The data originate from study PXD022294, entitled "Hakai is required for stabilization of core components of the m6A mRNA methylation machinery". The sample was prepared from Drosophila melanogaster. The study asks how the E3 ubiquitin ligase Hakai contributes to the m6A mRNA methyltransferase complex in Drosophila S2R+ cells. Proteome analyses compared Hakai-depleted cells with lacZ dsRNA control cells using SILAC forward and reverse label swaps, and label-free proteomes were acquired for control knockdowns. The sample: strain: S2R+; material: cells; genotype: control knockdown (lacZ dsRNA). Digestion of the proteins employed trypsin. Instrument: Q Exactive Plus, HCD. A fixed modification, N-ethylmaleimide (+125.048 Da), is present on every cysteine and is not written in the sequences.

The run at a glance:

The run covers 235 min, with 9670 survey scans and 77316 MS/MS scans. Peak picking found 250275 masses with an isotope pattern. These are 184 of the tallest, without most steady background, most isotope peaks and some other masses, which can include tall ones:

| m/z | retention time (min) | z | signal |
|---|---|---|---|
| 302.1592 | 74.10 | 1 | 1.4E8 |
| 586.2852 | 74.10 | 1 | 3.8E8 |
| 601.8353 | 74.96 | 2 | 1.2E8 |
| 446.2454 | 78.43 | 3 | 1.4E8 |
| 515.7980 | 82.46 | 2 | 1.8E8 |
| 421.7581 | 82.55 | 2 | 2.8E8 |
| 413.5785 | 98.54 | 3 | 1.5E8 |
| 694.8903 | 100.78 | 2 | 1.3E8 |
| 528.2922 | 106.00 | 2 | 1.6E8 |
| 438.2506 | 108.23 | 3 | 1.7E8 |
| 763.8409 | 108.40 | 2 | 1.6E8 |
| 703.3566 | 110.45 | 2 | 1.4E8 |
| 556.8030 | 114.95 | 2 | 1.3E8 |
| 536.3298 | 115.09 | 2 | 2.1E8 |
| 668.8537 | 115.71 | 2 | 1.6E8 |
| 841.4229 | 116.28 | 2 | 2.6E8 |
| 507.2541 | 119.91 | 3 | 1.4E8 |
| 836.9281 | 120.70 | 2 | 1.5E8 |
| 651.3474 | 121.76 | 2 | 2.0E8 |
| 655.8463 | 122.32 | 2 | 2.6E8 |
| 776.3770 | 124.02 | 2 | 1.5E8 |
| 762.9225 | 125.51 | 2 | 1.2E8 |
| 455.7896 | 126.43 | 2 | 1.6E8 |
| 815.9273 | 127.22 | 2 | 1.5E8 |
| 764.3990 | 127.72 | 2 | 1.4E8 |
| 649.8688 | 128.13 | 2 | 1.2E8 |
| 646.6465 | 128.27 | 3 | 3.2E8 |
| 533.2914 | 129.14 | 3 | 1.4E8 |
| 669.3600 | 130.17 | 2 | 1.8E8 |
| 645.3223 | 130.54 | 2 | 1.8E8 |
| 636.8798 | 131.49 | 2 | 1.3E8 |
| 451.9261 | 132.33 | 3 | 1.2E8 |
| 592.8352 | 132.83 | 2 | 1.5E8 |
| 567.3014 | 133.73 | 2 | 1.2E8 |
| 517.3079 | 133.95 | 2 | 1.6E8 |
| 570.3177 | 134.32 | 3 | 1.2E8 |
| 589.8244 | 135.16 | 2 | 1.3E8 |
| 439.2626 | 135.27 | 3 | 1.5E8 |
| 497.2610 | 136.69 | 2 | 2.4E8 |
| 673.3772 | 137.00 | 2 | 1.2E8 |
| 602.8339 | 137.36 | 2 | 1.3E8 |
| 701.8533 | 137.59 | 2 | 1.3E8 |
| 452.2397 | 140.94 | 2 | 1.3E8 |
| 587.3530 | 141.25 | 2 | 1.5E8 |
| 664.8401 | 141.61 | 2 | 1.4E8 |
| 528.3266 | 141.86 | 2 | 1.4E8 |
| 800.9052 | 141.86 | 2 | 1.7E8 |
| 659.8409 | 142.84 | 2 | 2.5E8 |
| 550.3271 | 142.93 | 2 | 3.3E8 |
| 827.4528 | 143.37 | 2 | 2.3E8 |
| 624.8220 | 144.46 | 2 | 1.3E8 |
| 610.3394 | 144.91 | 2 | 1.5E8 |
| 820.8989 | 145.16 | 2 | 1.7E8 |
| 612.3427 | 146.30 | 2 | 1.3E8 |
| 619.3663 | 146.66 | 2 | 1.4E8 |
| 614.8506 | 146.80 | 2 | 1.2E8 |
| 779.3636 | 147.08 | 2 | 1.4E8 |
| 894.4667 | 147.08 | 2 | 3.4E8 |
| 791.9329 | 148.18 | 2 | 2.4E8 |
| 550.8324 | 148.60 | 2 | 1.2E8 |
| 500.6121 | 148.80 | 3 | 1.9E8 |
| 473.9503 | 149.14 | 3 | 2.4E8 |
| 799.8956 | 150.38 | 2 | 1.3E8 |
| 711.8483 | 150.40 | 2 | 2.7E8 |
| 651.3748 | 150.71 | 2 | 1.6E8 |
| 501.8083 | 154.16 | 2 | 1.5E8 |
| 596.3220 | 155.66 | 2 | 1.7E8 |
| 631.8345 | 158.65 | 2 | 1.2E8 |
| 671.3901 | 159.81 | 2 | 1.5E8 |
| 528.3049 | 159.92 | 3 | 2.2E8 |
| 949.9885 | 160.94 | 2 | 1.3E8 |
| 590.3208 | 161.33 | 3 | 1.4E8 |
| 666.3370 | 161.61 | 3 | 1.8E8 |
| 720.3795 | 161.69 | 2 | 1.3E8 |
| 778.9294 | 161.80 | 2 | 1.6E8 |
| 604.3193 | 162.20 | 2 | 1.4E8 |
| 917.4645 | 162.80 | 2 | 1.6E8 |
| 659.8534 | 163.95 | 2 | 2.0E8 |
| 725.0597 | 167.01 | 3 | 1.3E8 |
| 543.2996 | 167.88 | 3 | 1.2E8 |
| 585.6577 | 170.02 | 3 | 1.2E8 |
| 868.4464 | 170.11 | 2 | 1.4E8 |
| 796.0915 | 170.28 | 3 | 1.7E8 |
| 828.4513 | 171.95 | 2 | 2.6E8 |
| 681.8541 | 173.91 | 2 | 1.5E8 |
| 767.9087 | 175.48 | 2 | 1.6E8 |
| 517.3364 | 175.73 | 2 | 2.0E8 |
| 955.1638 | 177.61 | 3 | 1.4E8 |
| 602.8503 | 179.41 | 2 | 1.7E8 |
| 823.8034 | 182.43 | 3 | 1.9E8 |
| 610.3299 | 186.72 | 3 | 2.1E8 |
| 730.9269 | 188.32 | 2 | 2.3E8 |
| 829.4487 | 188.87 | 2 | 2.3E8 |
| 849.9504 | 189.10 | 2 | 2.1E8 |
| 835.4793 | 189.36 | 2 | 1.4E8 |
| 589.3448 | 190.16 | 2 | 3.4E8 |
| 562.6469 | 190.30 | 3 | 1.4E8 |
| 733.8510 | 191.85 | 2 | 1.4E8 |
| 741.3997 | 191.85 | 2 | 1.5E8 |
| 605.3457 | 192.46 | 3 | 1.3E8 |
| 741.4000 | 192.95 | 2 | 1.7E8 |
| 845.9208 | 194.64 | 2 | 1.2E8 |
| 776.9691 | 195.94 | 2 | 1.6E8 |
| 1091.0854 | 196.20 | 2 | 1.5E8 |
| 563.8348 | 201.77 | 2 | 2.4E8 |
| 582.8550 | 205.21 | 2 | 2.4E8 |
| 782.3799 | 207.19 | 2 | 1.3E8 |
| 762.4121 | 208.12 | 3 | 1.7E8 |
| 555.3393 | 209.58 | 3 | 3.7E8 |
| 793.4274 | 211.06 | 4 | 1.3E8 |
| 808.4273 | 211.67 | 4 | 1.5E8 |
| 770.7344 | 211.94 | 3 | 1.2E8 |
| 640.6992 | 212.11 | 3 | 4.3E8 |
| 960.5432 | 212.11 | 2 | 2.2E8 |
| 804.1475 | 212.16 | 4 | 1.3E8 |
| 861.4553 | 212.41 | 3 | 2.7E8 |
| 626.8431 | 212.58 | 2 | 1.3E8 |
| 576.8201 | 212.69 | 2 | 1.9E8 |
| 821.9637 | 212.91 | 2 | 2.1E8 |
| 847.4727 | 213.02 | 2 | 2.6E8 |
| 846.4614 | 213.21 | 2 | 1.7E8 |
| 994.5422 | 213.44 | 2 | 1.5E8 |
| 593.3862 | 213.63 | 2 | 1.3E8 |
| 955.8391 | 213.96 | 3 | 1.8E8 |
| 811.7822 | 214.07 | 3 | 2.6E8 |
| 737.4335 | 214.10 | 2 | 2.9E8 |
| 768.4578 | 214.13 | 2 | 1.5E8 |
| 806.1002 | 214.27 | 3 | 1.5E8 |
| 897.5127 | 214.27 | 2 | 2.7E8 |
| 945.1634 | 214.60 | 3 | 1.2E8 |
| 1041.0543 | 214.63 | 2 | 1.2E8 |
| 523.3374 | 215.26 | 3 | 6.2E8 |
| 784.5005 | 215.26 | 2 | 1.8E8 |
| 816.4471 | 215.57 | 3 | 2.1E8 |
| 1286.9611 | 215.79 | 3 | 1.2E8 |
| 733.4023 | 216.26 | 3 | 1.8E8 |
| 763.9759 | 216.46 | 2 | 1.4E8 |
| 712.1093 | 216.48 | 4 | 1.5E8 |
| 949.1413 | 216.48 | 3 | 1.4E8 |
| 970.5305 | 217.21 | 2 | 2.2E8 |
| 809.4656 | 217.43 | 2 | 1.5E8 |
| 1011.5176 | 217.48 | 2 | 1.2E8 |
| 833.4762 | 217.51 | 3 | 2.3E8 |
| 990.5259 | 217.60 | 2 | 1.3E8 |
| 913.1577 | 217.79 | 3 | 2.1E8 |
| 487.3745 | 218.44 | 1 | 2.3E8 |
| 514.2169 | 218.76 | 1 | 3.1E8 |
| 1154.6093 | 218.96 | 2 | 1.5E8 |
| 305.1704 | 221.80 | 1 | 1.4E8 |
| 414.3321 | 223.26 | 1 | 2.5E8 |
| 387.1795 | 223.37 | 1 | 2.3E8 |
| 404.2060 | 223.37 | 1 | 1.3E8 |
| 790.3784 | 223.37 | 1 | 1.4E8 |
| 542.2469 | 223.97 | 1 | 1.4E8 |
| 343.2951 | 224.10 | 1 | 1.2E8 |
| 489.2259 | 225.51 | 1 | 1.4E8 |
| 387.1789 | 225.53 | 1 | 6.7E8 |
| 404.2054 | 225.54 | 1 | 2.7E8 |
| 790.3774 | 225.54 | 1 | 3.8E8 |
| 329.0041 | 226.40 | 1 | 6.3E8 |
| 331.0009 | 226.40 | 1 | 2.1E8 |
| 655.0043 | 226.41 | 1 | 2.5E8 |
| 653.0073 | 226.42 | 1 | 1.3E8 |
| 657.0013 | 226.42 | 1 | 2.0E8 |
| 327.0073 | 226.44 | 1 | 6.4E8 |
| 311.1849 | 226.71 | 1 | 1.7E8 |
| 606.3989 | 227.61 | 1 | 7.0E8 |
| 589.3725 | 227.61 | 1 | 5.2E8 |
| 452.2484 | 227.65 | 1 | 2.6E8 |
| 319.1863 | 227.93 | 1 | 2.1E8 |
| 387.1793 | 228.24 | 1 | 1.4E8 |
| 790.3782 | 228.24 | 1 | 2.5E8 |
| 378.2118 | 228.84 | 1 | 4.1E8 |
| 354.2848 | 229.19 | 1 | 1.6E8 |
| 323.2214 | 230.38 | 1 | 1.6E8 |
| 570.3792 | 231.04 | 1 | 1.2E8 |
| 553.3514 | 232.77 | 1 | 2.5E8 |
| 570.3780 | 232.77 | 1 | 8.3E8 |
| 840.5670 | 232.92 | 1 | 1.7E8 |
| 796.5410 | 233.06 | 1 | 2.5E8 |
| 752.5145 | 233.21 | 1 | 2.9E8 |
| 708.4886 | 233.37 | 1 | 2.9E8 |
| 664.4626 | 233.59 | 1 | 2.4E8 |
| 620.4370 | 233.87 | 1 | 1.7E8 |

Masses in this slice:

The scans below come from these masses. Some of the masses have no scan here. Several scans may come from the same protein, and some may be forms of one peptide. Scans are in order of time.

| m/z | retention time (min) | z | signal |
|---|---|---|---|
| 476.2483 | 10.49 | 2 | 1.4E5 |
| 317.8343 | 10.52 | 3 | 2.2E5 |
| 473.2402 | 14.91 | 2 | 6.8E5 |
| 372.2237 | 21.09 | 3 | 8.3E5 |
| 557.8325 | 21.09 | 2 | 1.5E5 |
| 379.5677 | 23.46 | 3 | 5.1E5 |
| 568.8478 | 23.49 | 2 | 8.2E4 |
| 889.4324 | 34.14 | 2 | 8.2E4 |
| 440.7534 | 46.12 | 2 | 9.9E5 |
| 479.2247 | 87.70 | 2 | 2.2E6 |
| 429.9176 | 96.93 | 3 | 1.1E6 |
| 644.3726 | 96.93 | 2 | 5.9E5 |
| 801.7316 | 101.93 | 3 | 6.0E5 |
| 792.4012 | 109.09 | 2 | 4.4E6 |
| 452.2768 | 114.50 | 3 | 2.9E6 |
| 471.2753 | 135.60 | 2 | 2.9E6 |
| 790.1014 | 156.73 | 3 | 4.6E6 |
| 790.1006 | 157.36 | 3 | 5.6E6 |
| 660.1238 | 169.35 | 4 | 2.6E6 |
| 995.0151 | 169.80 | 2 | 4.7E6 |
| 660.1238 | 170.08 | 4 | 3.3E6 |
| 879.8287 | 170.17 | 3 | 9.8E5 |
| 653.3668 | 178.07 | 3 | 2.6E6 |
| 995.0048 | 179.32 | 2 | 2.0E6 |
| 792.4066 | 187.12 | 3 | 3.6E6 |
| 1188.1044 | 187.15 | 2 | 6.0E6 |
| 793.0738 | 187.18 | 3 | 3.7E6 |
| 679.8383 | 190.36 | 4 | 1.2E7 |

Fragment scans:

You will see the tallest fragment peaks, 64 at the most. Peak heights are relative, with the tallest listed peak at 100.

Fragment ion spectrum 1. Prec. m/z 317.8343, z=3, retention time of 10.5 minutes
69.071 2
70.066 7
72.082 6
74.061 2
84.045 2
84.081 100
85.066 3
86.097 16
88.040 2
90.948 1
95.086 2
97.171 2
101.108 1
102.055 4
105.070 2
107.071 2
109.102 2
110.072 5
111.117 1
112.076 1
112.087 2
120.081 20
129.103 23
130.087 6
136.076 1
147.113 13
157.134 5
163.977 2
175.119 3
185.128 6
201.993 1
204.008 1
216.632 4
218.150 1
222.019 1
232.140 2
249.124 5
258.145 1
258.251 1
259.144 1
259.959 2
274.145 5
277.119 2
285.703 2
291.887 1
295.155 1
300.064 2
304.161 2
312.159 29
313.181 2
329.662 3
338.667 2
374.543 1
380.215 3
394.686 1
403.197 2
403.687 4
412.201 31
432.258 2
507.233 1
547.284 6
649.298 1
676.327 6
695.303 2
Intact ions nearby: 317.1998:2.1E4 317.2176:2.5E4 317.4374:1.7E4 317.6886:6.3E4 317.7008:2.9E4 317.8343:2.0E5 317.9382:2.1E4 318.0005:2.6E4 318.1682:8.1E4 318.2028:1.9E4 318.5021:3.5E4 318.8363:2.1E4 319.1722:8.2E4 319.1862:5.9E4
Call: KFEDREK (99%)
From: Toutatis, isoform E (tou, A8DYA3)
Annotated peaks: 147.113 -> y1 | 74.061 -> y1²⁺ | 432.258 -> y3 | 216.632 -> y3²⁺ | 547.284 -> y4 | 274.145 -> y4²⁺ | 676.327 -> y5 | 338.667 -> y5²⁺ | 412.201 -> y6²⁺ | 403.197 -> b6²⁺ | 129.103 -> y1-H2O | 130.087 -> y1-NH3 | 258.145 -> y2-H2O | 329.662 -> y5-H2O²⁺ | 403.687 -> y6-NH3²⁺ | 259.144 -> b2-NH3 | 394.686 -> b6-NH3²⁺ | 101.108 -> a1 | 312.159 -> parent-NH3³⁺ | 84.045 -> imm(E-H2O) | 84.081 -> imm(K-NH3) | 88.040 -> imm(D) | 102.055 -> imm(E) | 112.087 -> imm(R-NH3) | 120.081 -> imm(F)

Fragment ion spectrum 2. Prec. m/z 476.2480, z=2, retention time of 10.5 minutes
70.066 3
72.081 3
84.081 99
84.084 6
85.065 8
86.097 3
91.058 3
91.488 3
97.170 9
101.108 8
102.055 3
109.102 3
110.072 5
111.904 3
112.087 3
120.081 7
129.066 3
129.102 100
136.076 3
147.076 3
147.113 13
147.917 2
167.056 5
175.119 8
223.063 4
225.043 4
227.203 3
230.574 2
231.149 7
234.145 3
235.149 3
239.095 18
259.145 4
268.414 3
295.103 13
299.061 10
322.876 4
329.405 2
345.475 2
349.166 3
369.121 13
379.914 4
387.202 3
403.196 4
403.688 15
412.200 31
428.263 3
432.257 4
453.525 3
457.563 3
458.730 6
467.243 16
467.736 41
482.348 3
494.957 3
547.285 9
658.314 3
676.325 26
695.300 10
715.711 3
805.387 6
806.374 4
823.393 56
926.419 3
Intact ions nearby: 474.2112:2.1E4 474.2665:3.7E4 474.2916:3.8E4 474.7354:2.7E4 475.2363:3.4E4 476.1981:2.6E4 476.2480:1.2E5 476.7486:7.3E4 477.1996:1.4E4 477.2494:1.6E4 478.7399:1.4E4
The same neutral mass as scan 1, at another charge and at about the same time. The peaks in common include scan 1's b6²⁺, y1, y3, y4, y5 and y6²⁺.
Call: KFEDREK (98%)
From: Toutatis, isoform E (tou, A8DYA3)
Annotated peaks: 147.113 -> y1 | 432.257 -> y3 | 547.285 -> y4 | 676.325 -> y5 | 823.393 -> y6 | 412.200 -> y6²⁺ | 805.387 -> b6 | 403.196 -> b6²⁺ | 129.102 -> y1-H2O | 658.314 -> y5-H2O | 806.374 -> y6-NH3 | 403.688 -> y6-NH3²⁺ | 259.145 -> b2-NH3 | 387.202 -> b3-H2O | 101.108 -> a1 | 467.243 -> parent-H2O²⁺ | 467.736 -> parent-NH3²⁺ | 84.081 -> imm(K-NH3) | 102.055 -> imm(E) | 112.087 -> imm(R-NH3) | 120.081 -> imm(F)

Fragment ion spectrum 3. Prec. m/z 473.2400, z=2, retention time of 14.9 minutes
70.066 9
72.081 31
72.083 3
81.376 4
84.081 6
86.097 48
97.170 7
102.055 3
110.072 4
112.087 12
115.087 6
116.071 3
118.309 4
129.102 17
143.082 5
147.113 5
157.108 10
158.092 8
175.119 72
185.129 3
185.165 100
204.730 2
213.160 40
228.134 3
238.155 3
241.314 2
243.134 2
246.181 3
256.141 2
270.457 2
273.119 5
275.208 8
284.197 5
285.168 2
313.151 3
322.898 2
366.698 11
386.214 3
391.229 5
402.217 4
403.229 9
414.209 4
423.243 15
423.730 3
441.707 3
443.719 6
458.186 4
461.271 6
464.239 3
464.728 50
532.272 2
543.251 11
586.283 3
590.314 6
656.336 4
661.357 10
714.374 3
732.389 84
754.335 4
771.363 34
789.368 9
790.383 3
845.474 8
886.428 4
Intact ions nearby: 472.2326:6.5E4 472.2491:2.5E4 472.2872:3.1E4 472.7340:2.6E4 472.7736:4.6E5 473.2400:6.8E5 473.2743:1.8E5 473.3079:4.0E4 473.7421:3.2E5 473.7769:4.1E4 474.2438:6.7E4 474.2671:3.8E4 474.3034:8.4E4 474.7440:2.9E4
Call: RQEELDR (99%)
From: Toutatis, isoform E (tou, A8DYA3)
Annotated peaks: 175.119 -> y1 | 403.229 -> y3 | 532.272 -> y4 | 789.368 -> y6 | 285.168 -> b2 | 414.209 -> b3 | 543.251 -> b4 | 656.336 -> b5 | 771.363 -> b6 | 157.108 -> y1-H2O | 158.092 -> y1-NH3 | 273.119 -> y2-NH3 | 754.335 -> b6-NH3 | 386.214 -> a3 | 464.239 -> parent-H2O²⁺ | 464.728 -> parent-NH3²⁺ | 86.097 -> imm(L/I) | 102.055 -> imm(E) | 112.087 -> imm(R-NH3)

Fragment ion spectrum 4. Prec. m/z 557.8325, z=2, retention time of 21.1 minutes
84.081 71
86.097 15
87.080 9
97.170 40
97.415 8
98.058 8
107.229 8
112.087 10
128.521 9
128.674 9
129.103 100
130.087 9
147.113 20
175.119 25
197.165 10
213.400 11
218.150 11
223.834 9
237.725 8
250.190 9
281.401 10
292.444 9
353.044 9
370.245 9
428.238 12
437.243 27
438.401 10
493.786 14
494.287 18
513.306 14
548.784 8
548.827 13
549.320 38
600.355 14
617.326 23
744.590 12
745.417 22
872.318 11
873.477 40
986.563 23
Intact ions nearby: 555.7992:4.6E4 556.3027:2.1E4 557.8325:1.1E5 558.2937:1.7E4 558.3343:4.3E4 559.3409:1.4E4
Call: KLQKEELAR (90%)
From: Toutatis, isoform E (tou, A8DYA3)
Annotated peaks: 175.119 -> y1 | 617.326 -> y5 | 745.417 -> y6 | 873.477 -> y7 | 437.243 -> y7²⁺ | 986.563 -> y8 | 493.786 -> y8²⁺ | 370.245 -> b3 | 428.238 -> y7-H2O²⁺ | 548.827 -> parent-H2O²⁺ | 549.320 -> parent-NH3²⁺ | 84.081 -> imm(K-NH3) | 86.097 -> imm(L/I) | 112.087 -> imm(R-NH3) | 494.287 -> y8²⁺ 13C

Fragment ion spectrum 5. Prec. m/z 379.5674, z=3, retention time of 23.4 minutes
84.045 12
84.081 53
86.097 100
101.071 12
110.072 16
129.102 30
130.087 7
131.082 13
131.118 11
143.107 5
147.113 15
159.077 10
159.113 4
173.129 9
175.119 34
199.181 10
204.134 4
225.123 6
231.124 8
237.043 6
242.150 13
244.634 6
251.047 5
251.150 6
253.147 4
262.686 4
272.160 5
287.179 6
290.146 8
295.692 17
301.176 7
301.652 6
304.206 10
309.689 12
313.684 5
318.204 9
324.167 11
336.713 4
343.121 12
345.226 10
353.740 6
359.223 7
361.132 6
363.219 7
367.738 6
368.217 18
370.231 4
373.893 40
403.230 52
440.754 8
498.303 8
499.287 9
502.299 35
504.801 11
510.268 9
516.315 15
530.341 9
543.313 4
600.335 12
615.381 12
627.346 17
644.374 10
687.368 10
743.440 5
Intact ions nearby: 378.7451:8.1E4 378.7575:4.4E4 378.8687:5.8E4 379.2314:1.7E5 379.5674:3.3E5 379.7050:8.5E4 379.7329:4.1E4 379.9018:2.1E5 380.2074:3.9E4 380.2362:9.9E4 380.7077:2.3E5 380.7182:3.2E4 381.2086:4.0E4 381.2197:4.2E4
Call: KKHQLVLDR (99%)
From: Toutatis, isoform E (tou, A8DYA3)
Annotated peaks: 175.119 -> y1 | 290.146 -> y2 | 403.230 -> y3 | 502.299 -> y4 | 615.381 -> y5 | 743.440 -> y6 | 440.754 -> y7²⁺ | 504.801 -> y8²⁺ | 129.102 -> b2²⁺ | 318.204 -> b5²⁺ | 367.738 -> b6²⁺ | 363.219 -> y6-H2O²⁺ | 253.147 -> b4-NH3²⁺ | 309.689 -> b5-NH3²⁺ | 359.223 -> b6-NH3²⁺ | 373.893 -> parent-NH3³⁺ | 242.150 -> int QL | 84.045 -> imm(Q-NH3) | 84.081 -> imm(K-NH3) | 86.097 -> imm(L/I) | 101.071 -> imm(Q) | 110.072 -> imm(H)

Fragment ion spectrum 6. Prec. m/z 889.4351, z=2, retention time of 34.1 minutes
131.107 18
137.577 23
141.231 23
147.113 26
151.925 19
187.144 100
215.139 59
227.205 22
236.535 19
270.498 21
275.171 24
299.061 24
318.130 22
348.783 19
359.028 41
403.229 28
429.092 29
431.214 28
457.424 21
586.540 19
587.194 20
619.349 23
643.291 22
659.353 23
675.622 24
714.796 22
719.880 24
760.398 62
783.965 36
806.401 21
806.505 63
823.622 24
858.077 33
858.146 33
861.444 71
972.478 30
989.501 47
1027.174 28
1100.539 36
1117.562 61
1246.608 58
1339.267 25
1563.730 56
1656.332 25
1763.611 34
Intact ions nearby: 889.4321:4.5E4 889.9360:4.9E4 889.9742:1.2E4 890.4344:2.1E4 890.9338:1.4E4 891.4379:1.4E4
Call: TISETEQQTTQQQQK (99%)
From: Toutatis, isoform E (tou, A8DYA3)
Annotated peaks: 147.113 -> y1 | 275.171 -> y2 | 403.229 -> y3 | 659.353 -> y5 | 760.398 -> y6 | 861.444 -> y7 | 989.501 -> y8 | 1117.562 -> y9 | 1246.608 -> y10 | 1563.730 -> y13 | 215.139 -> b2 | 431.214 -> b4 | 972.478 -> y8-NH3 | 1100.539 -> y9-NH3 | 643.291 -> b6-H2O | 187.144 -> a2 | 318.130 -> int SET

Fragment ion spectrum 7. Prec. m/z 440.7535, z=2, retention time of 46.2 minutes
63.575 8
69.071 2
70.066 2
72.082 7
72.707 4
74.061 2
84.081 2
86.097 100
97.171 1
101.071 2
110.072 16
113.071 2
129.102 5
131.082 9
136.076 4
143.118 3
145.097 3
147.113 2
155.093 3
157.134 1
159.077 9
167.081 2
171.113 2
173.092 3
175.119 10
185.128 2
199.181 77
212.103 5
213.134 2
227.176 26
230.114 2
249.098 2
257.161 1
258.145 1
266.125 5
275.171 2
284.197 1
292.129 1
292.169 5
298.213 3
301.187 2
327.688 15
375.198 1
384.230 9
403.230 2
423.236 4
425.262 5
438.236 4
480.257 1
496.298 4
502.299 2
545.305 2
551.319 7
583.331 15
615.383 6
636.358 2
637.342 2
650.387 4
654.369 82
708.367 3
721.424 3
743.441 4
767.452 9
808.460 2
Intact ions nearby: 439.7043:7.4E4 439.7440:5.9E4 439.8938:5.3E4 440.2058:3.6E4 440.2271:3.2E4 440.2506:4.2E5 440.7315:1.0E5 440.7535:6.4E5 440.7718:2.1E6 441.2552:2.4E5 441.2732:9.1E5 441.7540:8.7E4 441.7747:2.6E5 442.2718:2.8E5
Call: ASAVLYQK at M+1 (90%)
Annotated peaks: 147.113 -> y1 | 275.171 -> y2 | 438.236 -> y3 | 551.319 -> y4 | 650.387 -> y5 | 721.424 -> y6 | 808.460 -> y7 | 159.077 -> b2 | 230.114 -> b3 | 129.102 -> y1-H2O | 257.161 -> y2-H2O | 258.145 -> y2-NH3 | 212.103 -> b3-H2O | 131.082 -> a2 | 284.197 -> int AVL | 72.082 -> imm(V) | 84.081 -> imm(K-NH3) | 86.097 -> imm(L/I) | 101.071 -> imm(Q) | 136.076 -> imm(Y)
Probable second peptide in the scan: IIASAHIR (2+), giving 175.119 -> y1 | 227.176 -> b2 | 298.213 -> b3 | 425.262 -> y3 | 496.298 -> y4 | 583.331 -> y5 | 654.369 -> y6 | 767.452 -> y7

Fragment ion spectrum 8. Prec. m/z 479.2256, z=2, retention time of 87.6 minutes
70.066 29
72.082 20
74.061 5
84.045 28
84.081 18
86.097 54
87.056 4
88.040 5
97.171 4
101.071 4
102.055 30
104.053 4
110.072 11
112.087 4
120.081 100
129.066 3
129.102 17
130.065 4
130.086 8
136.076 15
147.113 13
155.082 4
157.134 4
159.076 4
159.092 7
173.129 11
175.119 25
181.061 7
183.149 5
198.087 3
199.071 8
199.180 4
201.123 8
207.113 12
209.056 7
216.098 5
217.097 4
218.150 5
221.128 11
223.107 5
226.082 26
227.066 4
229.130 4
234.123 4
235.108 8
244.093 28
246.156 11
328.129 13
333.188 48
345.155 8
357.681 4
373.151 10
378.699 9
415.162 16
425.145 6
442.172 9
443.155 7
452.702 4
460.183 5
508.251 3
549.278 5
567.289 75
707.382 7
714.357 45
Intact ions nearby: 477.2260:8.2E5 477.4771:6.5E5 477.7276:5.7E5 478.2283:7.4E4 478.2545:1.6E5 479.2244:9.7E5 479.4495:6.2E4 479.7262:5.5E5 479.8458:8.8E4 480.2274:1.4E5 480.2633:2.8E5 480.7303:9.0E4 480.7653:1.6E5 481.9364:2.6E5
Call: ENFSFSAR (99%)
From: Toutatis, isoform E (tou, A8DYA3)
Annotated peaks: 175.119 -> y1 | 246.156 -> y2 | 333.188 -> y3 | 567.289 -> y5 | 714.357 -> y6 | 357.681 -> y6²⁺ | 244.093 -> b2 | 229.130 -> y2-NH3 | 549.278 -> y5-H2O | 226.082 -> b2-H2O | 227.066 -> b2-NH3 | 373.151 -> b3-H2O | 460.183 -> b4-H2O | 102.055 -> a1 | 216.098 -> a2 | 159.076 -> int SA | 207.113 -> int FS-CO | 217.097 -> int FS-H2O | 235.108 -> int FS | 84.045 -> imm(E-H2O) | 87.056 -> imm(N) | 112.087 -> imm(R-NH3) | 120.081 -> imm(F)

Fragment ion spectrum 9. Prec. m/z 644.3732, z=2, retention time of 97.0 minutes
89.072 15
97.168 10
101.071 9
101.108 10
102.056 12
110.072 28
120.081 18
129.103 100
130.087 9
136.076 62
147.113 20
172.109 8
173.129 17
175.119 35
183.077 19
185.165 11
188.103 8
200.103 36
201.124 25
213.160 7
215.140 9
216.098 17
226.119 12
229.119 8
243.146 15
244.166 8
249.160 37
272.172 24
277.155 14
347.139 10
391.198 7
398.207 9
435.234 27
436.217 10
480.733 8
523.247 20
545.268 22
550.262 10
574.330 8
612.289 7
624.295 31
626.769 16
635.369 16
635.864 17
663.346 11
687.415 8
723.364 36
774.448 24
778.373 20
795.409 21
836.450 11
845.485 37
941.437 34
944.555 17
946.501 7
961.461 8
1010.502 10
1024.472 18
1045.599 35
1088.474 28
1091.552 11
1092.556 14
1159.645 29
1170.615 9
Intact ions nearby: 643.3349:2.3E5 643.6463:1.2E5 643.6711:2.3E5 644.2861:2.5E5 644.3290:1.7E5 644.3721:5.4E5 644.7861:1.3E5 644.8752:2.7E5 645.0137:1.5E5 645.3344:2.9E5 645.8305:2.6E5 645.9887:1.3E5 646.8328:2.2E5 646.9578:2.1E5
Call: KNTVASLLAQSR (99%)
From: Toutatis, isoform E (tou, A8DYA3)
Annotated peaks: 175.119 -> y1 | 574.330 -> y5 | 687.415 -> y6 | 774.448 -> y7 | 845.485 -> y8 | 944.555 -> y9 | 1045.599 -> y10 | 1159.645 -> y11 | 243.146 -> b2 | 226.119 -> b2-NH3 | 101.108 -> a1 | 635.369 -> parent-H2O²⁺ | 635.864 -> parent-NH3²⁺ | 101.071 -> imm(Q)

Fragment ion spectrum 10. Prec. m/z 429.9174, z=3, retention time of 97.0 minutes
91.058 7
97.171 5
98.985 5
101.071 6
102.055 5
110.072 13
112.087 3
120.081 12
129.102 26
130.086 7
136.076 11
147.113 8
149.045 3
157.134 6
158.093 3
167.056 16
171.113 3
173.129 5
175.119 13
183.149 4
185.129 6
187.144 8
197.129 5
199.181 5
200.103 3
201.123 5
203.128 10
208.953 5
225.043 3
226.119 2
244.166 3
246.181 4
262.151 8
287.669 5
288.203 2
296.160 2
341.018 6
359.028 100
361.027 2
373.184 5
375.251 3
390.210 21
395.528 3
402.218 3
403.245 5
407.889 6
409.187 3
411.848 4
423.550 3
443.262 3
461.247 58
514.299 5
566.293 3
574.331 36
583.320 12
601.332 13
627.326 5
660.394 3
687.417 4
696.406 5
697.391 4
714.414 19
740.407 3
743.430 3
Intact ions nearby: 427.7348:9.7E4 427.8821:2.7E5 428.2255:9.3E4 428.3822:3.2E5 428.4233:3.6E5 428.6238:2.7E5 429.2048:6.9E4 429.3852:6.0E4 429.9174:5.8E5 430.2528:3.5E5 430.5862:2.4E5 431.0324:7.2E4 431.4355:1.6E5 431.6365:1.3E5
The same neutral mass as scan 9, at another charge and at about the same time. Shared peaks include scan 9's y1, y5 and y6.
Call: KNTVASLLAQSR (99%)
From: Toutatis, isoform E (tou, A8DYA3)
Annotated peaks: 175.119 -> y1 | 262.151 -> y2 | 390.210 -> y3 | 461.247 -> y4 | 574.331 -> y5 | 287.669 -> y5²⁺ | 687.417 -> y6 | 443.262 -> b4 | 514.299 -> b5 | 601.332 -> b6 | 714.414 -> b7 | 158.093 -> y1-NH3 | 373.184 -> y3-NH3 | 226.119 -> b2-NH3 | 583.320 -> b6-H2O | 696.406 -> b7-H2O | 697.391 -> b7-NH3 | 101.071 -> imm(Q) | 112.087 -> imm(R-NH3)

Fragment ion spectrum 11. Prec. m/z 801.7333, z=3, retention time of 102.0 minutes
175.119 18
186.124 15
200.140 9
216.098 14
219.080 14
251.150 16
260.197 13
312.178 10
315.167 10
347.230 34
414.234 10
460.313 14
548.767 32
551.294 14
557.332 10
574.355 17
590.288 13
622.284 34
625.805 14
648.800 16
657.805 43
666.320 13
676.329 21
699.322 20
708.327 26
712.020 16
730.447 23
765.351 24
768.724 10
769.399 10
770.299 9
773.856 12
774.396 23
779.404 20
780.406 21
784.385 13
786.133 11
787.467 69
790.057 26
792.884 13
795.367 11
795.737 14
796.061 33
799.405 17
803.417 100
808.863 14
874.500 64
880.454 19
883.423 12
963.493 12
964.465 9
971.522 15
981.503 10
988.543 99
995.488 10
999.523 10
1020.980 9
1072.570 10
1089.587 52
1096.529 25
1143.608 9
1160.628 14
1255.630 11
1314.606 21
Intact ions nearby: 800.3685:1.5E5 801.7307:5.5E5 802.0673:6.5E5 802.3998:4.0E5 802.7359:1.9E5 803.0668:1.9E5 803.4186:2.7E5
Call: GKEVHDLTTDM[+15.9949]ATNSGGVNLSLK (99%)
From: Toutatis, isoform E (tou, A8DYA3)
Annotated peaks: 260.197 -> y2 | 347.230 -> y3 | 460.313 -> y4 | 574.355 -> y5 | 730.447 -> y7 | 787.467 -> y8 | 874.500 -> y9 | 988.543 -> y10 | 1089.587 -> y11 | 1160.628 -> y12 | 995.488 -> y19²⁺ | 186.124 -> b2 | 315.167 -> b3 | 414.234 -> b4 | 551.294 -> b5 | 666.320 -> b6 | 779.404 -> b7 | 880.454 -> b8 | 981.503 -> b9 | 1096.529 -> b10 | 548.767 -> b10²⁺ | 622.284 -> b11²⁺ | 1314.606 -> b12 | 657.805 -> b12²⁺ | 708.327 -> b13²⁺ | 765.351 -> b14²⁺ | 808.863 -> b15²⁺ | 557.332 -> y5-NH3 | 971.522 -> y10-NH3 | 1072.570 -> y11-NH3 | 1143.608 -> y12-NH3 | 963.493 -> b9-H2O | 964.465 -> b9-NH3 | 648.800 -> b12-H2O²⁺ | 699.322 -> b13-H2O²⁺ | 795.737 -> parent-H2O³⁺ | 796.061 -> parent-NH3³⁺ | 216.098 -> int TN | 219.080 -> int M[+15.9949]A

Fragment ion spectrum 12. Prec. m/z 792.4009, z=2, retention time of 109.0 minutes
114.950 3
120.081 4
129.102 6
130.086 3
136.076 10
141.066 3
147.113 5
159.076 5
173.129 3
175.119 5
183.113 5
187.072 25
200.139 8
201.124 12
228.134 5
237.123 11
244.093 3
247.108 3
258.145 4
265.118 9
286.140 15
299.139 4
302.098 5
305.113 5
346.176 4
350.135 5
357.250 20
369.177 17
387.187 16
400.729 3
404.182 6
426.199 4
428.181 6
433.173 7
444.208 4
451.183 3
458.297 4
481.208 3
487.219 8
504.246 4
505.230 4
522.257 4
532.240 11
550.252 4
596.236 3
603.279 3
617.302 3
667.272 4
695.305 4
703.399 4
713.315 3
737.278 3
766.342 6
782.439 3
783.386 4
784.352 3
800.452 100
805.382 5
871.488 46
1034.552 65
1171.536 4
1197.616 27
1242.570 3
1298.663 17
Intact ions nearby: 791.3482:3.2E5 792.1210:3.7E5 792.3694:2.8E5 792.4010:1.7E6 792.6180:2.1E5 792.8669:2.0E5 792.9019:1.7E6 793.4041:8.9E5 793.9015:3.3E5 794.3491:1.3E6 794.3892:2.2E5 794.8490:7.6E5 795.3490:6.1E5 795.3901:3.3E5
Call: GEVTYYAPGSTTPLK (99%)
From: Toutatis, isoform E (tou, A8DYA3)
Annotated peaks: 147.113 -> y1 | 357.250 -> y3 | 458.297 -> y4 | 703.399 -> y7 | 800.452 -> y8 | 400.729 -> y8²⁺ | 871.488 -> y9 | 1034.552 -> y10 | 1197.616 -> y11 | 1298.663 -> y12 | 187.072 -> b2 | 286.140 -> b3 | 387.187 -> b4 | 550.252 -> b5 | 713.315 -> b6 | 784.352 -> b7 | 129.102 -> y1-H2O | 130.086 -> y1-NH3 | 782.439 -> y8-H2O | 369.177 -> b4-H2O | 532.240 -> b5-H2O | 695.305 -> b6-H2O | 766.342 -> b7-H2O | 159.076 -> a2 | 258.145 -> a3 | 522.257 -> a5 | 173.129 -> int VT-CO | 183.113 -> int VT-H2O | 201.124 -> int VT | 237.123 -> int TY-CO | 247.108 -> int TY-H2O | 265.118 -> int TY | 428.181 -> int TYY | 444.208 -> int PGSTT | 136.076 -> imm(Y)

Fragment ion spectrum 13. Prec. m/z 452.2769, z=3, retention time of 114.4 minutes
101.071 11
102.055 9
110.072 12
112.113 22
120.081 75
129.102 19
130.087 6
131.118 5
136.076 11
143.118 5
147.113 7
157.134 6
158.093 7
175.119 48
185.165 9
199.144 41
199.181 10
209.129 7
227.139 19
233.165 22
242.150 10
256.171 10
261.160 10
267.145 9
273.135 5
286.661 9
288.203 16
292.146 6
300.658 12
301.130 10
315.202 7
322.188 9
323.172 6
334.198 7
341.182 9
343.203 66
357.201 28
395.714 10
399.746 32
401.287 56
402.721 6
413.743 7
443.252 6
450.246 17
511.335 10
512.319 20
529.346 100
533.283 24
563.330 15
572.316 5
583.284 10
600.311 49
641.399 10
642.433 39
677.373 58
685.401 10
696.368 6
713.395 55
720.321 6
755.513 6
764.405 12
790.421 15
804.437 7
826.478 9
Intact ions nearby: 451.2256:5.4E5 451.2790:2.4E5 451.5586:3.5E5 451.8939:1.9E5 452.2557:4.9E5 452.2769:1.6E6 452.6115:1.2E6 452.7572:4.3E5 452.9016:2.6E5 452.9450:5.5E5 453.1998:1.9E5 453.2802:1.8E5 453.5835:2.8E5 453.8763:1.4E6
Call: KRDAEILQLIR (99%)
From: Toutatis, isoform E (tou, A8DYA3)
Annotated peaks: 175.119 -> y1 | 288.203 -> y2 | 401.287 -> y3 | 529.346 -> y4 | 642.433 -> y5 | 755.513 -> y6 | 600.311 -> b5 | 300.658 -> b5²⁺ | 713.395 -> b6 | 357.201 -> b6²⁺ | 826.478 -> b7 | 413.743 -> b7²⁺ | 158.093 -> y1-NH3 | 511.335 -> y4-H2O | 512.319 -> y4-NH3 | 583.284 -> b5-NH3 | 292.146 -> b5-NH3²⁺ | 696.368 -> b6-NH3 | 572.316 -> a5 | 685.401 -> a6 | 242.150 -> int LQ | 101.071 -> imm(Q) | 102.055 -> imm(E)

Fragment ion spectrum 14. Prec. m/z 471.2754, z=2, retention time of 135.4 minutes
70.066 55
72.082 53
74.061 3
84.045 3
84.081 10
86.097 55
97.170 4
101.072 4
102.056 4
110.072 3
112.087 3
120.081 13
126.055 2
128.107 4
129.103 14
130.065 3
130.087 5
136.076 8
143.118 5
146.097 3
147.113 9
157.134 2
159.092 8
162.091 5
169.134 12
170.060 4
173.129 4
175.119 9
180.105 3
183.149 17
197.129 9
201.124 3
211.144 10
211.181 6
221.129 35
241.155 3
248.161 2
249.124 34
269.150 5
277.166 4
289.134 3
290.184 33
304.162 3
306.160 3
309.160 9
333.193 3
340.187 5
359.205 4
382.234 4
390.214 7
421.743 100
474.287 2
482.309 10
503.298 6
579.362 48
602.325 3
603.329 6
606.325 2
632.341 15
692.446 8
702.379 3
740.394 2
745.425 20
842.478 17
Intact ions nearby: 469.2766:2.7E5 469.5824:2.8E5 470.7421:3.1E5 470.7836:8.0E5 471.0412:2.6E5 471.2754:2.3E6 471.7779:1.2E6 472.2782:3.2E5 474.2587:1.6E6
Call: VPLELGWK (99%)
From: Toutatis, isoform E (tou, A8DYA3)
Annotated peaks: 147.113 -> y1 | 333.193 -> y2 | 390.214 -> y3 | 503.298 -> y4 | 632.341 -> y5 | 745.425 -> y6 | 842.478 -> y7 | 421.743 -> y7²⁺ | 197.129 -> b2 | 129.103 -> y1-H2O | 130.087 -> y1-NH3 | 169.134 -> a2 | 183.149 -> int PL-CO | 211.144 -> int PL | 340.187 -> int PLE | 70.066 -> imm(P) | 72.082 -> imm(V) | 84.045 -> imm(E-H2O) | 84.081 -> imm(K-NH3) | 86.097 -> imm(L/I) | 102.056 -> imm(E) | 159.092 -> imm(W)

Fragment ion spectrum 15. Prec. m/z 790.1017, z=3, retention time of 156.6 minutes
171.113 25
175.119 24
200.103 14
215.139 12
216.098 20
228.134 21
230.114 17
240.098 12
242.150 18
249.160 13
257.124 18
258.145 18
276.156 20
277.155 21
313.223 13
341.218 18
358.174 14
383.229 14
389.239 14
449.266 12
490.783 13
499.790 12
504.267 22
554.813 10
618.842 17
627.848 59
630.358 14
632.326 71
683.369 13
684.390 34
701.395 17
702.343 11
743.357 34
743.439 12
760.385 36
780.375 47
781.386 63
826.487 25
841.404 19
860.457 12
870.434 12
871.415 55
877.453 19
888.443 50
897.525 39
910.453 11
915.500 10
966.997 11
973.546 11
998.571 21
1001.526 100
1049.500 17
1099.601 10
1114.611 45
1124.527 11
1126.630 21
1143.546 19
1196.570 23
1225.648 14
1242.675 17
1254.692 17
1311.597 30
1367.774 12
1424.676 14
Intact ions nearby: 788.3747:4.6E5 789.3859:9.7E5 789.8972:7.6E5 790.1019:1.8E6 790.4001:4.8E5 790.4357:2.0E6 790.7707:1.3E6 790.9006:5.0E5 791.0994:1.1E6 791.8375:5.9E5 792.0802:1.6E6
Call: AVGLKPM[+15.9949]LATQQLLQQGADIEK (99%)
From: Toutatis, isoform E (tou, A8DYA3)
Annotated peaks: 276.156 -> y2 | 389.239 -> y3 | 504.267 -> y4 | 632.326 -> y6 | 760.385 -> y7 | 888.443 -> y8 | 1001.526 -> y9 | 1114.611 -> y10 | 1242.675 -> y11 | 1099.601 -> y20²⁺ | 171.113 -> b2 | 228.134 -> b3 | 341.218 -> b4 | 826.487 -> b8 | 897.525 -> b9 | 449.266 -> b9²⁺ | 998.571 -> b10 | 499.790 -> b10²⁺ | 1126.630 -> b11 | 1254.692 -> b12 | 627.848 -> b12²⁺ | 1367.774 -> b13 | 684.390 -> b13²⁺ | 258.145 -> y2-H2O | 743.357 -> y7-NH3 | 870.434 -> y8-H2O | 871.415 -> y8-NH3 | 1225.648 -> y11-NH3 | 490.783 -> b10-H2O²⁺ | 554.813 -> b11-H2O²⁺ | 618.842 -> b12-H2O²⁺ | 313.223 -> a4 | 230.114 -> int TQ | 242.150 -> int QL | 257.124 -> int QQ | 358.174 -> int TQQ

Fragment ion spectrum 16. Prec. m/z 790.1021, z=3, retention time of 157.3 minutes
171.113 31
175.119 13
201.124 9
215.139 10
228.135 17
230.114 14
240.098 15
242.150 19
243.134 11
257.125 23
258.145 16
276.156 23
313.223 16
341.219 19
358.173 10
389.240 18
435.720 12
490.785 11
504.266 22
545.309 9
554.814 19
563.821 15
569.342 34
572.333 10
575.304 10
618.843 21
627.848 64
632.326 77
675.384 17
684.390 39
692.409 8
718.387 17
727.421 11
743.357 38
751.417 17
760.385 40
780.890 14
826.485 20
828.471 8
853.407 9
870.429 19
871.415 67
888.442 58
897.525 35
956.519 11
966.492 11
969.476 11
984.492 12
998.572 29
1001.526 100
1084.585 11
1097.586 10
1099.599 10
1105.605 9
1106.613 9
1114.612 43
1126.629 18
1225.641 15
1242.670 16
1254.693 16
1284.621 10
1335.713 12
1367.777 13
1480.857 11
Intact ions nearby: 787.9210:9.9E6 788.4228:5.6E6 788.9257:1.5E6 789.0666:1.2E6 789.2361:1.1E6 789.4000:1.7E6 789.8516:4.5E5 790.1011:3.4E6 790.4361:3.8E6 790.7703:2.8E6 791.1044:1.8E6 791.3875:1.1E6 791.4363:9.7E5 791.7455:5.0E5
The same precursor as scan 15. Shared peaks include scan 15's y4, y6, y7, y8, y9, y10, y11 and y20²⁺.
Call: AVGLKPM[+15.9949]LATQQLLQQGADIEK (99%)
From: Toutatis, isoform E (tou, A8DYA3)
Annotated peaks: 276.156 -> y2 | 389.240 -> y3 | 504.266 -> y4 | 575.304 -> y5 | 632.326 -> y6 | 760.385 -> y7 | 888.442 -> y8 | 1001.526 -> y9 | 1114.612 -> y10 | 1242.670 -> y11 | 1099.599 -> y20²⁺ | 171.113 -> b2 | 228.135 -> b3 | 341.219 -> b4 | 826.485 -> b8 | 897.525 -> b9 | 998.572 -> b10 | 1126.629 -> b11 | 563.821 -> b11²⁺ | 1254.693 -> b12 | 627.848 -> b12²⁺ | 1367.777 -> b13 | 684.390 -> b13²⁺ | 1480.857 -> b14 | 258.145 -> y2-H2O | 743.357 -> y7-NH3 | 870.429 -> y8-H2O | 871.415 -> y8-NH3 | 435.720 -> y8-H2O²⁺ | 984.492 -> y9-NH3 | 1097.586 -> y10-NH3 | 1225.641 -> y11-NH3 | 490.785 -> b10-H2O²⁺ | 554.814 -> b11-H2O²⁺ | 618.843 -> b12-H2O²⁺ | 675.384 -> b13-H2O²⁺ | 313.223 -> a4 | 215.139 -> int IE-CO | 230.114 -> int TQ | 242.150 -> int QL | 243.134 -> int IE | 257.125 -> int QQ | 358.173 -> int TQQ

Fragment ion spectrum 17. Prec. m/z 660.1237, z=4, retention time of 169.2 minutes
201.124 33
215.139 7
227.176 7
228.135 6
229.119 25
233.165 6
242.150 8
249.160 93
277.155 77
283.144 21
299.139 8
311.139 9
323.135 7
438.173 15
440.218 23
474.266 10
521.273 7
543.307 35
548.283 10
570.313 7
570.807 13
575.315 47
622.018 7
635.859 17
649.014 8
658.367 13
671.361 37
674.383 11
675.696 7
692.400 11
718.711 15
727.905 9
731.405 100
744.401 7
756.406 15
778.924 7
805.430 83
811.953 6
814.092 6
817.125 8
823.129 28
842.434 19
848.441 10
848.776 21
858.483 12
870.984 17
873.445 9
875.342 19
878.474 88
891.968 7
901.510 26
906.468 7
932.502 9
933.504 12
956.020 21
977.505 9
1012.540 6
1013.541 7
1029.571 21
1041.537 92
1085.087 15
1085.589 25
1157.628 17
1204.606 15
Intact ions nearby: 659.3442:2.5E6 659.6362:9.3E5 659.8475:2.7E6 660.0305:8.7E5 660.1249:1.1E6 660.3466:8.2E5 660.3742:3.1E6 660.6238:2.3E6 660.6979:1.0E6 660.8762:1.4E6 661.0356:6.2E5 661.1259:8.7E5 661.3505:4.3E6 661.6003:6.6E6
Relative to scan 16, this peptide measures about 269.18 Da heavier. The peaks in common include scan 16's b3. Shifted by that mass: scan 16's y6 to 901.510 (y8 here), y7 to 1029.571 (y9 here), y8 to 1157.628 (y10 here).
Call: AVGLKPM[+15.9949]LATQQLLQQGADIEKIR (90%)
From: Toutatis, isoform E (tou, A8DYA3)
Annotated peaks: 901.510 -> y8 | 1029.571 -> y9 | 1157.628 -> y10 | 635.859 -> y11²⁺ | 692.400 -> y12²⁺ | 870.984 -> y15²⁺ | 1085.087 -> y19²⁺ | 823.129 -> y22³⁺ | 228.135 -> b3 | 1012.540 -> y9-NH3 | 570.313 -> y10-H2O²⁺ | 570.807 -> y10-NH3²⁺ | 811.953 -> y14-NH3²⁺ | 1013.541 -> y9-NH3 13C | 1085.589 -> y19²⁺ 13C
Probable second peptide in the scan: LYYFGVTALDR (2+), giving 277.155 -> b2 | 440.218 -> b3 | 474.266 -> y4 | 575.315 -> y5 | 674.383 -> y6 | 731.405 -> y7 | 878.474 -> y8 | 1041.537 -> y9 | 1204.606 -> y10

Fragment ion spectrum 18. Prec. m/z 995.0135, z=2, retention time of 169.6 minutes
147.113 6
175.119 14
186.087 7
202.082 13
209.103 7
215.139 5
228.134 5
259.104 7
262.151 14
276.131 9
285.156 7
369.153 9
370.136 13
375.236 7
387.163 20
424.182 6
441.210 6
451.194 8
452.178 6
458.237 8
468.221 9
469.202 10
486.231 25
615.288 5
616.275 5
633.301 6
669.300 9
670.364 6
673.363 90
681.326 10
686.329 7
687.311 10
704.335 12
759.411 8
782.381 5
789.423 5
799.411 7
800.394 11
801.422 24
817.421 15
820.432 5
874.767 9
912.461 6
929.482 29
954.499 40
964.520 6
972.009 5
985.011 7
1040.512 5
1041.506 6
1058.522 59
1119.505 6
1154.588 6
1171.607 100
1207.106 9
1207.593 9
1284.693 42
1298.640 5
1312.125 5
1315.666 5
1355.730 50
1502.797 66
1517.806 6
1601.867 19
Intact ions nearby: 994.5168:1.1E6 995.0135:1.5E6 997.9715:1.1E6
Call: SNGQVFAILEQQPSNLSR at M+1 (99%)
From: Toutatis, isoform E (tou, A8DYA3)
Annotated peaks: 175.119 -> y1 | 262.151 -> y2 | 375.236 -> y3 | 673.363 -> y6 | 801.422 -> y7 | 929.482 -> y8 | 1058.522 -> y9 | 1171.607 -> y10 | 1284.693 -> y11 | 1355.730 -> y12 | 1502.797 -> y13 | 1601.867 -> y14 | 202.082 -> b2 | 259.104 -> b3 | 387.163 -> b4 | 486.231 -> b5 | 633.301 -> b6 | 704.335 -> b7 | 817.421 -> b8 | 1315.666 -> b12 | 912.461 -> y8-NH3 | 1040.512 -> y9-H2O | 1041.506 -> y9-NH3 | 1154.588 -> y10-NH3 | 369.153 -> b4-H2O | 370.136 -> b4-NH3 | 468.221 -> b5-H2O | 469.202 -> b5-NH3 | 615.288 -> b6-H2O | 616.275 -> b6-NH3 | 686.329 -> b7-H2O | 687.311 -> b7-NH3 | 799.411 -> b8-H2O | 800.394 -> b8-NH3 | 1298.640 -> b12-NH3 | 458.237 -> a5 | 789.423 -> a8 | 186.087 -> int GQ | 228.134 -> int QV | 285.156 -> int GQV | 441.210 -> int QQPS

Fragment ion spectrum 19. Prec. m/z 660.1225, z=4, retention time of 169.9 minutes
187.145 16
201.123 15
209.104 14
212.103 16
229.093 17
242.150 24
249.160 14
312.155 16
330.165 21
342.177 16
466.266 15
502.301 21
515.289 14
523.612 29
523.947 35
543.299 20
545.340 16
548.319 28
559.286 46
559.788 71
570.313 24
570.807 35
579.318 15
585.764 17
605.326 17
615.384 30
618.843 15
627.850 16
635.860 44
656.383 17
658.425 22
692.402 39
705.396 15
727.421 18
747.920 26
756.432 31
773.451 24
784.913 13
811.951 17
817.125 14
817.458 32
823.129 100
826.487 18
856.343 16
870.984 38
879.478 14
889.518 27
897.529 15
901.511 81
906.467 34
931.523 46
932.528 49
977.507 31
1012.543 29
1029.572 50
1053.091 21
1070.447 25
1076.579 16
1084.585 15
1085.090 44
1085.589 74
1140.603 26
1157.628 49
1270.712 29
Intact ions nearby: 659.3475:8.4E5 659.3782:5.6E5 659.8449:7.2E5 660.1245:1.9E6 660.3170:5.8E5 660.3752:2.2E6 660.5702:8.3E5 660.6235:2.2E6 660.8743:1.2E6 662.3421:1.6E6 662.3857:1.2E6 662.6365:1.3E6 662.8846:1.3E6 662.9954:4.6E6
The same precursor as scan 17. Shared peaks include scan 17's y8, y9, y10, y11²⁺, y12²⁺, y15²⁺, y19²⁺ and y22³⁺.
Call: AVGLKPM[+15.9949]LATQQLLQQGADIEKIR (99%)
From: Toutatis, isoform E (tou, A8DYA3)
Annotated peaks: 545.340 -> y4 | 658.425 -> y5 | 773.451 -> y6 | 901.511 -> y8 | 1029.572 -> y9 | 515.289 -> y9²⁺ | 1157.628 -> y10 | 579.318 -> y10²⁺ | 1270.712 -> y11 | 635.860 -> y11²⁺ | 692.402 -> y12²⁺ | 756.432 -> y13²⁺ | 870.984 -> y15²⁺ | 1085.090 -> y19²⁺ | 823.129 -> y22³⁺ | 826.487 -> b8 | 897.529 -> b9 | 627.850 -> b12²⁺ | 1012.543 -> y9-NH3 | 1140.603 -> y10-NH3 | 570.313 -> y10-H2O²⁺ | 570.807 -> y10-NH3²⁺ | 747.920 -> y13-NH3²⁺ | 811.951 -> y14-NH3²⁺ | 1053.091 -> y19-CH4SO²⁺ | 1076.579 -> y19-NH3²⁺ | 618.843 -> b12-H2O²⁺ | 242.150 -> int QL | 1085.589 -> y19²⁺ 13C

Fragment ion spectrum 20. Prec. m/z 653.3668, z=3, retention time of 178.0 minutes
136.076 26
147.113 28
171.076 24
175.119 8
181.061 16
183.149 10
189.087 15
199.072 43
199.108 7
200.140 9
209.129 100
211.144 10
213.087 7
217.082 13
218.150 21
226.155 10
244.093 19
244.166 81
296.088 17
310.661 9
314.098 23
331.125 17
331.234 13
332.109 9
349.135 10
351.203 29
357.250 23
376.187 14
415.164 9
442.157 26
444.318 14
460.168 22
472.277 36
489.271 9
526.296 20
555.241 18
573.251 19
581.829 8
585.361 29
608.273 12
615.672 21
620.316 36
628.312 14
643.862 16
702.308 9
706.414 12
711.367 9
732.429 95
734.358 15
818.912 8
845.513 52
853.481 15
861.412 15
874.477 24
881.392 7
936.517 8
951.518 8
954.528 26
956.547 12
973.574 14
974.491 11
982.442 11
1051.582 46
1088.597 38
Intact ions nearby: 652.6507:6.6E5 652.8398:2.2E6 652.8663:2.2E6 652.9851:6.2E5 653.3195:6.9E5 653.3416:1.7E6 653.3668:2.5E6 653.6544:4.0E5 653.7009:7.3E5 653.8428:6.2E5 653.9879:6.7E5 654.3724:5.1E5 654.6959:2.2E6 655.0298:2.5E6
Call: LPPDTEIIKYTSSIVGPK (45%) or something else (55%)
From: Toutatis, isoform E (tou, A8DYA3), if the peptide is right
Annotated peaks: 147.113 -> y1 | 244.166 -> y2 | 951.518 -> y9 | 874.477 -> y16²⁺ | 615.672 -> y17³⁺ | 211.144 -> b2 | 226.155 -> y2-H2O | 183.149 -> a2 | 136.076 -> imm(Y)

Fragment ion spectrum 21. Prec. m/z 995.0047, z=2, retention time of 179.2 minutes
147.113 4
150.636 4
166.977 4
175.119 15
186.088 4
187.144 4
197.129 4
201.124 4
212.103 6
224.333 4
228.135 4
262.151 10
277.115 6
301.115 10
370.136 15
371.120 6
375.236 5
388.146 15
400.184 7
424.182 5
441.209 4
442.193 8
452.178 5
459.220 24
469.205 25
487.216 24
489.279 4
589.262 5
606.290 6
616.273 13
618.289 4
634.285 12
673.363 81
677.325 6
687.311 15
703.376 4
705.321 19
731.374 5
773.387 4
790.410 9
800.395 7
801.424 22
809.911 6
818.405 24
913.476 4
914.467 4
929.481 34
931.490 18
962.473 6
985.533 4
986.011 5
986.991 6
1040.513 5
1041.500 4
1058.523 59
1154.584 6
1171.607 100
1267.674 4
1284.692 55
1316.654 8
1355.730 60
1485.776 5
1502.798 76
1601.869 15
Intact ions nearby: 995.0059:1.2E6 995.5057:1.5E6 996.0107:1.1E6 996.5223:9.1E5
Call: SN[+0.9840]GQVFAILEQQPSNLSR (95%)
From: Toutatis, isoform E (tou, A8DYA3)
Annotated peaks: 175.119 -> y1 | 262.151 -> y2 | 375.236 -> y3 | 489.279 -> y4 | 673.363 -> y6 | 801.424 -> y7 | 929.481 -> y8 | 1058.523 -> y9 | 1171.607 -> y10 | 1284.692 -> y11 | 1355.730 -> y12 | 1502.798 -> y13 | 1601.869 -> y14 | 388.146 -> b4 | 487.216 -> b5 | 634.285 -> b6 | 705.321 -> b7 | 818.405 -> b8 | 931.490 -> b9 | 1316.654 -> b12 | 1040.513 -> y9-H2O | 1041.500 -> y9-NH3 | 1154.584 -> y10-NH3 | 1267.674 -> y11-NH3 | 1485.776 -> y13-NH3 | 370.136 -> b4-H2O | 371.120 -> b4-NH3 | 469.205 -> b5-H2O | 616.273 -> b6-H2O | 687.311 -> b7-H2O | 800.395 -> b8-H2O | 913.476 -> b9-H2O | 914.467 -> b9-NH3 | 459.220 -> a5 | 606.290 -> a6 | 677.325 -> a7 | 790.410 -> a8 | 186.088 -> int GQ | 201.124 -> int LS | 228.135 -> int QV | 301.115 -> int N[+0.9840]GQ | 400.184 -> int N[+0.9840]GQV | 441.209 -> int QQPS

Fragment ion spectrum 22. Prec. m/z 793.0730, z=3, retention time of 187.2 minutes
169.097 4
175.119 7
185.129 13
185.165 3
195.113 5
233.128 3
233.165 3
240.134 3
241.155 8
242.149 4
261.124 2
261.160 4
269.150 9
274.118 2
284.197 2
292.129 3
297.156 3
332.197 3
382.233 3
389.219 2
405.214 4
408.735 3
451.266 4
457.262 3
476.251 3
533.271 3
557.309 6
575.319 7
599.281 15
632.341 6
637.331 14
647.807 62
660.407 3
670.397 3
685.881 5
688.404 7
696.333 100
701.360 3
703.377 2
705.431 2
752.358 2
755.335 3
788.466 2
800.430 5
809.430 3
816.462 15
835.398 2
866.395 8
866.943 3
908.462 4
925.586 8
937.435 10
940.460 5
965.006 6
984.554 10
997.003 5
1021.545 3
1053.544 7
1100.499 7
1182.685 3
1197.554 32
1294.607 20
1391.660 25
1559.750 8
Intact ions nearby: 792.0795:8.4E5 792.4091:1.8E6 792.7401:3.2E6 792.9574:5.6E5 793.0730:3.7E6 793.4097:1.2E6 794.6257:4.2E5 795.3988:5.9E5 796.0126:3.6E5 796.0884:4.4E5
Call: AIVGSFLQPAPPPYANDGEYIR at M+2 (99%)
From: Toutatis, isoform E (tou, A8DYA3)
Annotated peaks: 175.119 -> y1 | 451.266 -> y3 | 637.331 -> y5 | 752.358 -> y6 | 866.395 -> y7 | 937.435 -> y8 | 1100.499 -> y9 | 1197.554 -> y10 | 599.281 -> y10²⁺ | 1294.607 -> y11 | 647.807 -> y11²⁺ | 1391.660 -> y12 | 696.333 -> y12²⁺ | 1559.750 -> y14 | 185.129 -> b2 | 284.197 -> b3 | 575.319 -> b6 | 688.404 -> b7 | 816.462 -> b8 | 984.554 -> b10 | 835.398 -> y15-H2O²⁺ | 557.309 -> b6-H2O | 670.397 -> b7-H2O | 660.407 -> a7 | 788.466 -> a8 | 169.097 -> int PA | 195.113 -> int PP | 233.128 -> int PY-CO | 233.165 -> int FL-CO | 242.149 -> int LQ | 261.124 -> int PY | 261.160 -> int FL | 274.118 -> int GSF-H2O | 292.129 -> int GSF | 297.156 -> int QPA | 389.219 -> int FLQ | 405.214 -> int GSFL | 476.251 -> int SFLQ

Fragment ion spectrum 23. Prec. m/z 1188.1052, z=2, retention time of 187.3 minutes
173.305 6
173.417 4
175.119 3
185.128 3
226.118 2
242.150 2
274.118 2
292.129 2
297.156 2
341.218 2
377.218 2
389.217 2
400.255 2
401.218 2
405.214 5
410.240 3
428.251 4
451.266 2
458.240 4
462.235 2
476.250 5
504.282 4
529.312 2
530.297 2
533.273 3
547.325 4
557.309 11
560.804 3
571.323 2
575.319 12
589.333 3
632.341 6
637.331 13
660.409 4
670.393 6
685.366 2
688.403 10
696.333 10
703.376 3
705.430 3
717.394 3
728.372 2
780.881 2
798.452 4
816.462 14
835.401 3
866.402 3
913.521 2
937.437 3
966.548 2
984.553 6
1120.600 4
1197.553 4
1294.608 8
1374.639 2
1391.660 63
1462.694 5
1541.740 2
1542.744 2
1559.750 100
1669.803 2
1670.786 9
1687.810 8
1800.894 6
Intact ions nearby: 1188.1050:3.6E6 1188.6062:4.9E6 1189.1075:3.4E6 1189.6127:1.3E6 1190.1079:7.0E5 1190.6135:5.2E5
Call: AIVGSFLQPAPPPYANDGEYIR (99%)
From: Toutatis, isoform E (tou, A8DYA3)
Annotated peaks: 175.119 -> y1 | 451.266 -> y3 | 637.331 -> y5 | 866.402 -> y7 | 937.437 -> y8 | 1197.553 -> y10 | 1294.608 -> y11 | 1391.660 -> y12 | 696.333 -> y12²⁺ | 1462.694 -> y13 | 1559.750 -> y14 | 1687.810 -> y15 | 1800.894 -> y16 | 185.128 -> b2 | 341.218 -> b4 | 428.251 -> b5 | 575.319 -> b6 | 688.403 -> b7 | 816.462 -> b8 | 913.521 -> b9 | 984.553 -> b10 | 1374.639 -> y12-NH3 | 1541.740 -> y14-H2O | 1669.803 -> y15-H2O | 1670.786 -> y15-NH3 | 835.401 -> y15-H2O²⁺ | 410.240 -> b5-H2O | 557.309 -> b6-H2O | 670.393 -> b7-H2O | 798.452 -> b8-H2O | 966.548 -> b10-H2O | 400.255 -> a5 | 547.325 -> a6 | 660.409 -> a7 | 226.118 -> int QP | 242.150 -> int LQ | 274.118 -> int GSF-H2O | 292.129 -> int GSF | 297.156 -> int QPA | 389.217 -> int FLQ | 405.214 -> int GSFL | 476.250 -> int SFLQ | 1542.744 -> y14-H2O 13C

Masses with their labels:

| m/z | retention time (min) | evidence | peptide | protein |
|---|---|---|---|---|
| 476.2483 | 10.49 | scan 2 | KFEDREK | tou |
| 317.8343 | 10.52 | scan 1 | KFEDREK | tou |
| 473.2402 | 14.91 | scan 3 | RQEELDR | tou |
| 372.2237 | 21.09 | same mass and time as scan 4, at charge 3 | KLQKEELAR | tou |
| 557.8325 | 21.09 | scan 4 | KLQKEELAR | tou |
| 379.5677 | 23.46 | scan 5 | KKHQLVLDR | tou |
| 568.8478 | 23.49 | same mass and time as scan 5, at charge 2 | KKHQLVLDR | tou |
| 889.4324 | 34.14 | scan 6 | TISETEQQTTQQQQK | tou |
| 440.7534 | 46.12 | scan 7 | ASAVLYQK at M+1 | - |
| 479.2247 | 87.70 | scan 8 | ENFSFSAR | tou |
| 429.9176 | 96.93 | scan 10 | KNTVASLLAQSR | tou |
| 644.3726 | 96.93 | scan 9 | KNTVASLLAQSR | tou |
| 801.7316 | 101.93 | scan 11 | GKEVHDLTTDM[+15.9949]ATNSGGVNLSLK | tou |
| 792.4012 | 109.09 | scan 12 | GEVTYYAPGSTTPLK | tou |
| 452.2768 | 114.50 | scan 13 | KRDAEILQLIR | tou |
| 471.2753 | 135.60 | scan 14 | VPLELGWK | tou |
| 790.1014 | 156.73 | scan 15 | AVGLKPM[+15.9949]LATQQLLQQGADIEK | tou |
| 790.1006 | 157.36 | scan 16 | AVGLKPM[+15.9949]LATQQLLQQGADIEK | tou |
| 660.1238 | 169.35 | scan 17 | AVGLKPM[+15.9949]LATQQLLQQGADIEKIR | tou |
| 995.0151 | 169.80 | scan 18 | SNGQVFAILEQQPSNLSR at M+1 | tou |
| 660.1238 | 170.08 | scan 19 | AVGLKPM[+15.9949]LATQQLLQQGADIEKIR | tou |
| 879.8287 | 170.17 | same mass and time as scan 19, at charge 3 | AVGLKPM[+15.9949]LATQQLLQQGADIEKIR | tou |
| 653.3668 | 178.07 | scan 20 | LPPDTEIIKYTSSIVGPK (only a guess) | tou, if the peptide is right |
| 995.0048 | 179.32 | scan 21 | SN[+0.9840]GQVFAILEQQPSNLSR | tou |
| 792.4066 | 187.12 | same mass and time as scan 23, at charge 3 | AIVGSFLQPAPPPYANDGEYIR | tou |
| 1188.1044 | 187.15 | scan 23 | AIVGSFLQPAPPPYANDGEYIR | tou |
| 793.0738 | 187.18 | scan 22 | AIVGSFLQPAPPPYANDGEYIR at M+2 | tou |
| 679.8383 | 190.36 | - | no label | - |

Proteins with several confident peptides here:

- Scans 1, 2, 3, 4, 5, 6, 8, 9, 10, 11, 12, 13, 14, 15, 16, 17, 18, 19, 21, 22 and 23: 15 peptides of Toutatis, isoform E (tou, A8DYA3). These scans cover residues 537-551, 706-728, 878-913, 956-963, 979-1041, 1082-1090, 1124-1130, 1190-1205 and 1217-1227 of its 3131 residues. Scan 20 may belong here too.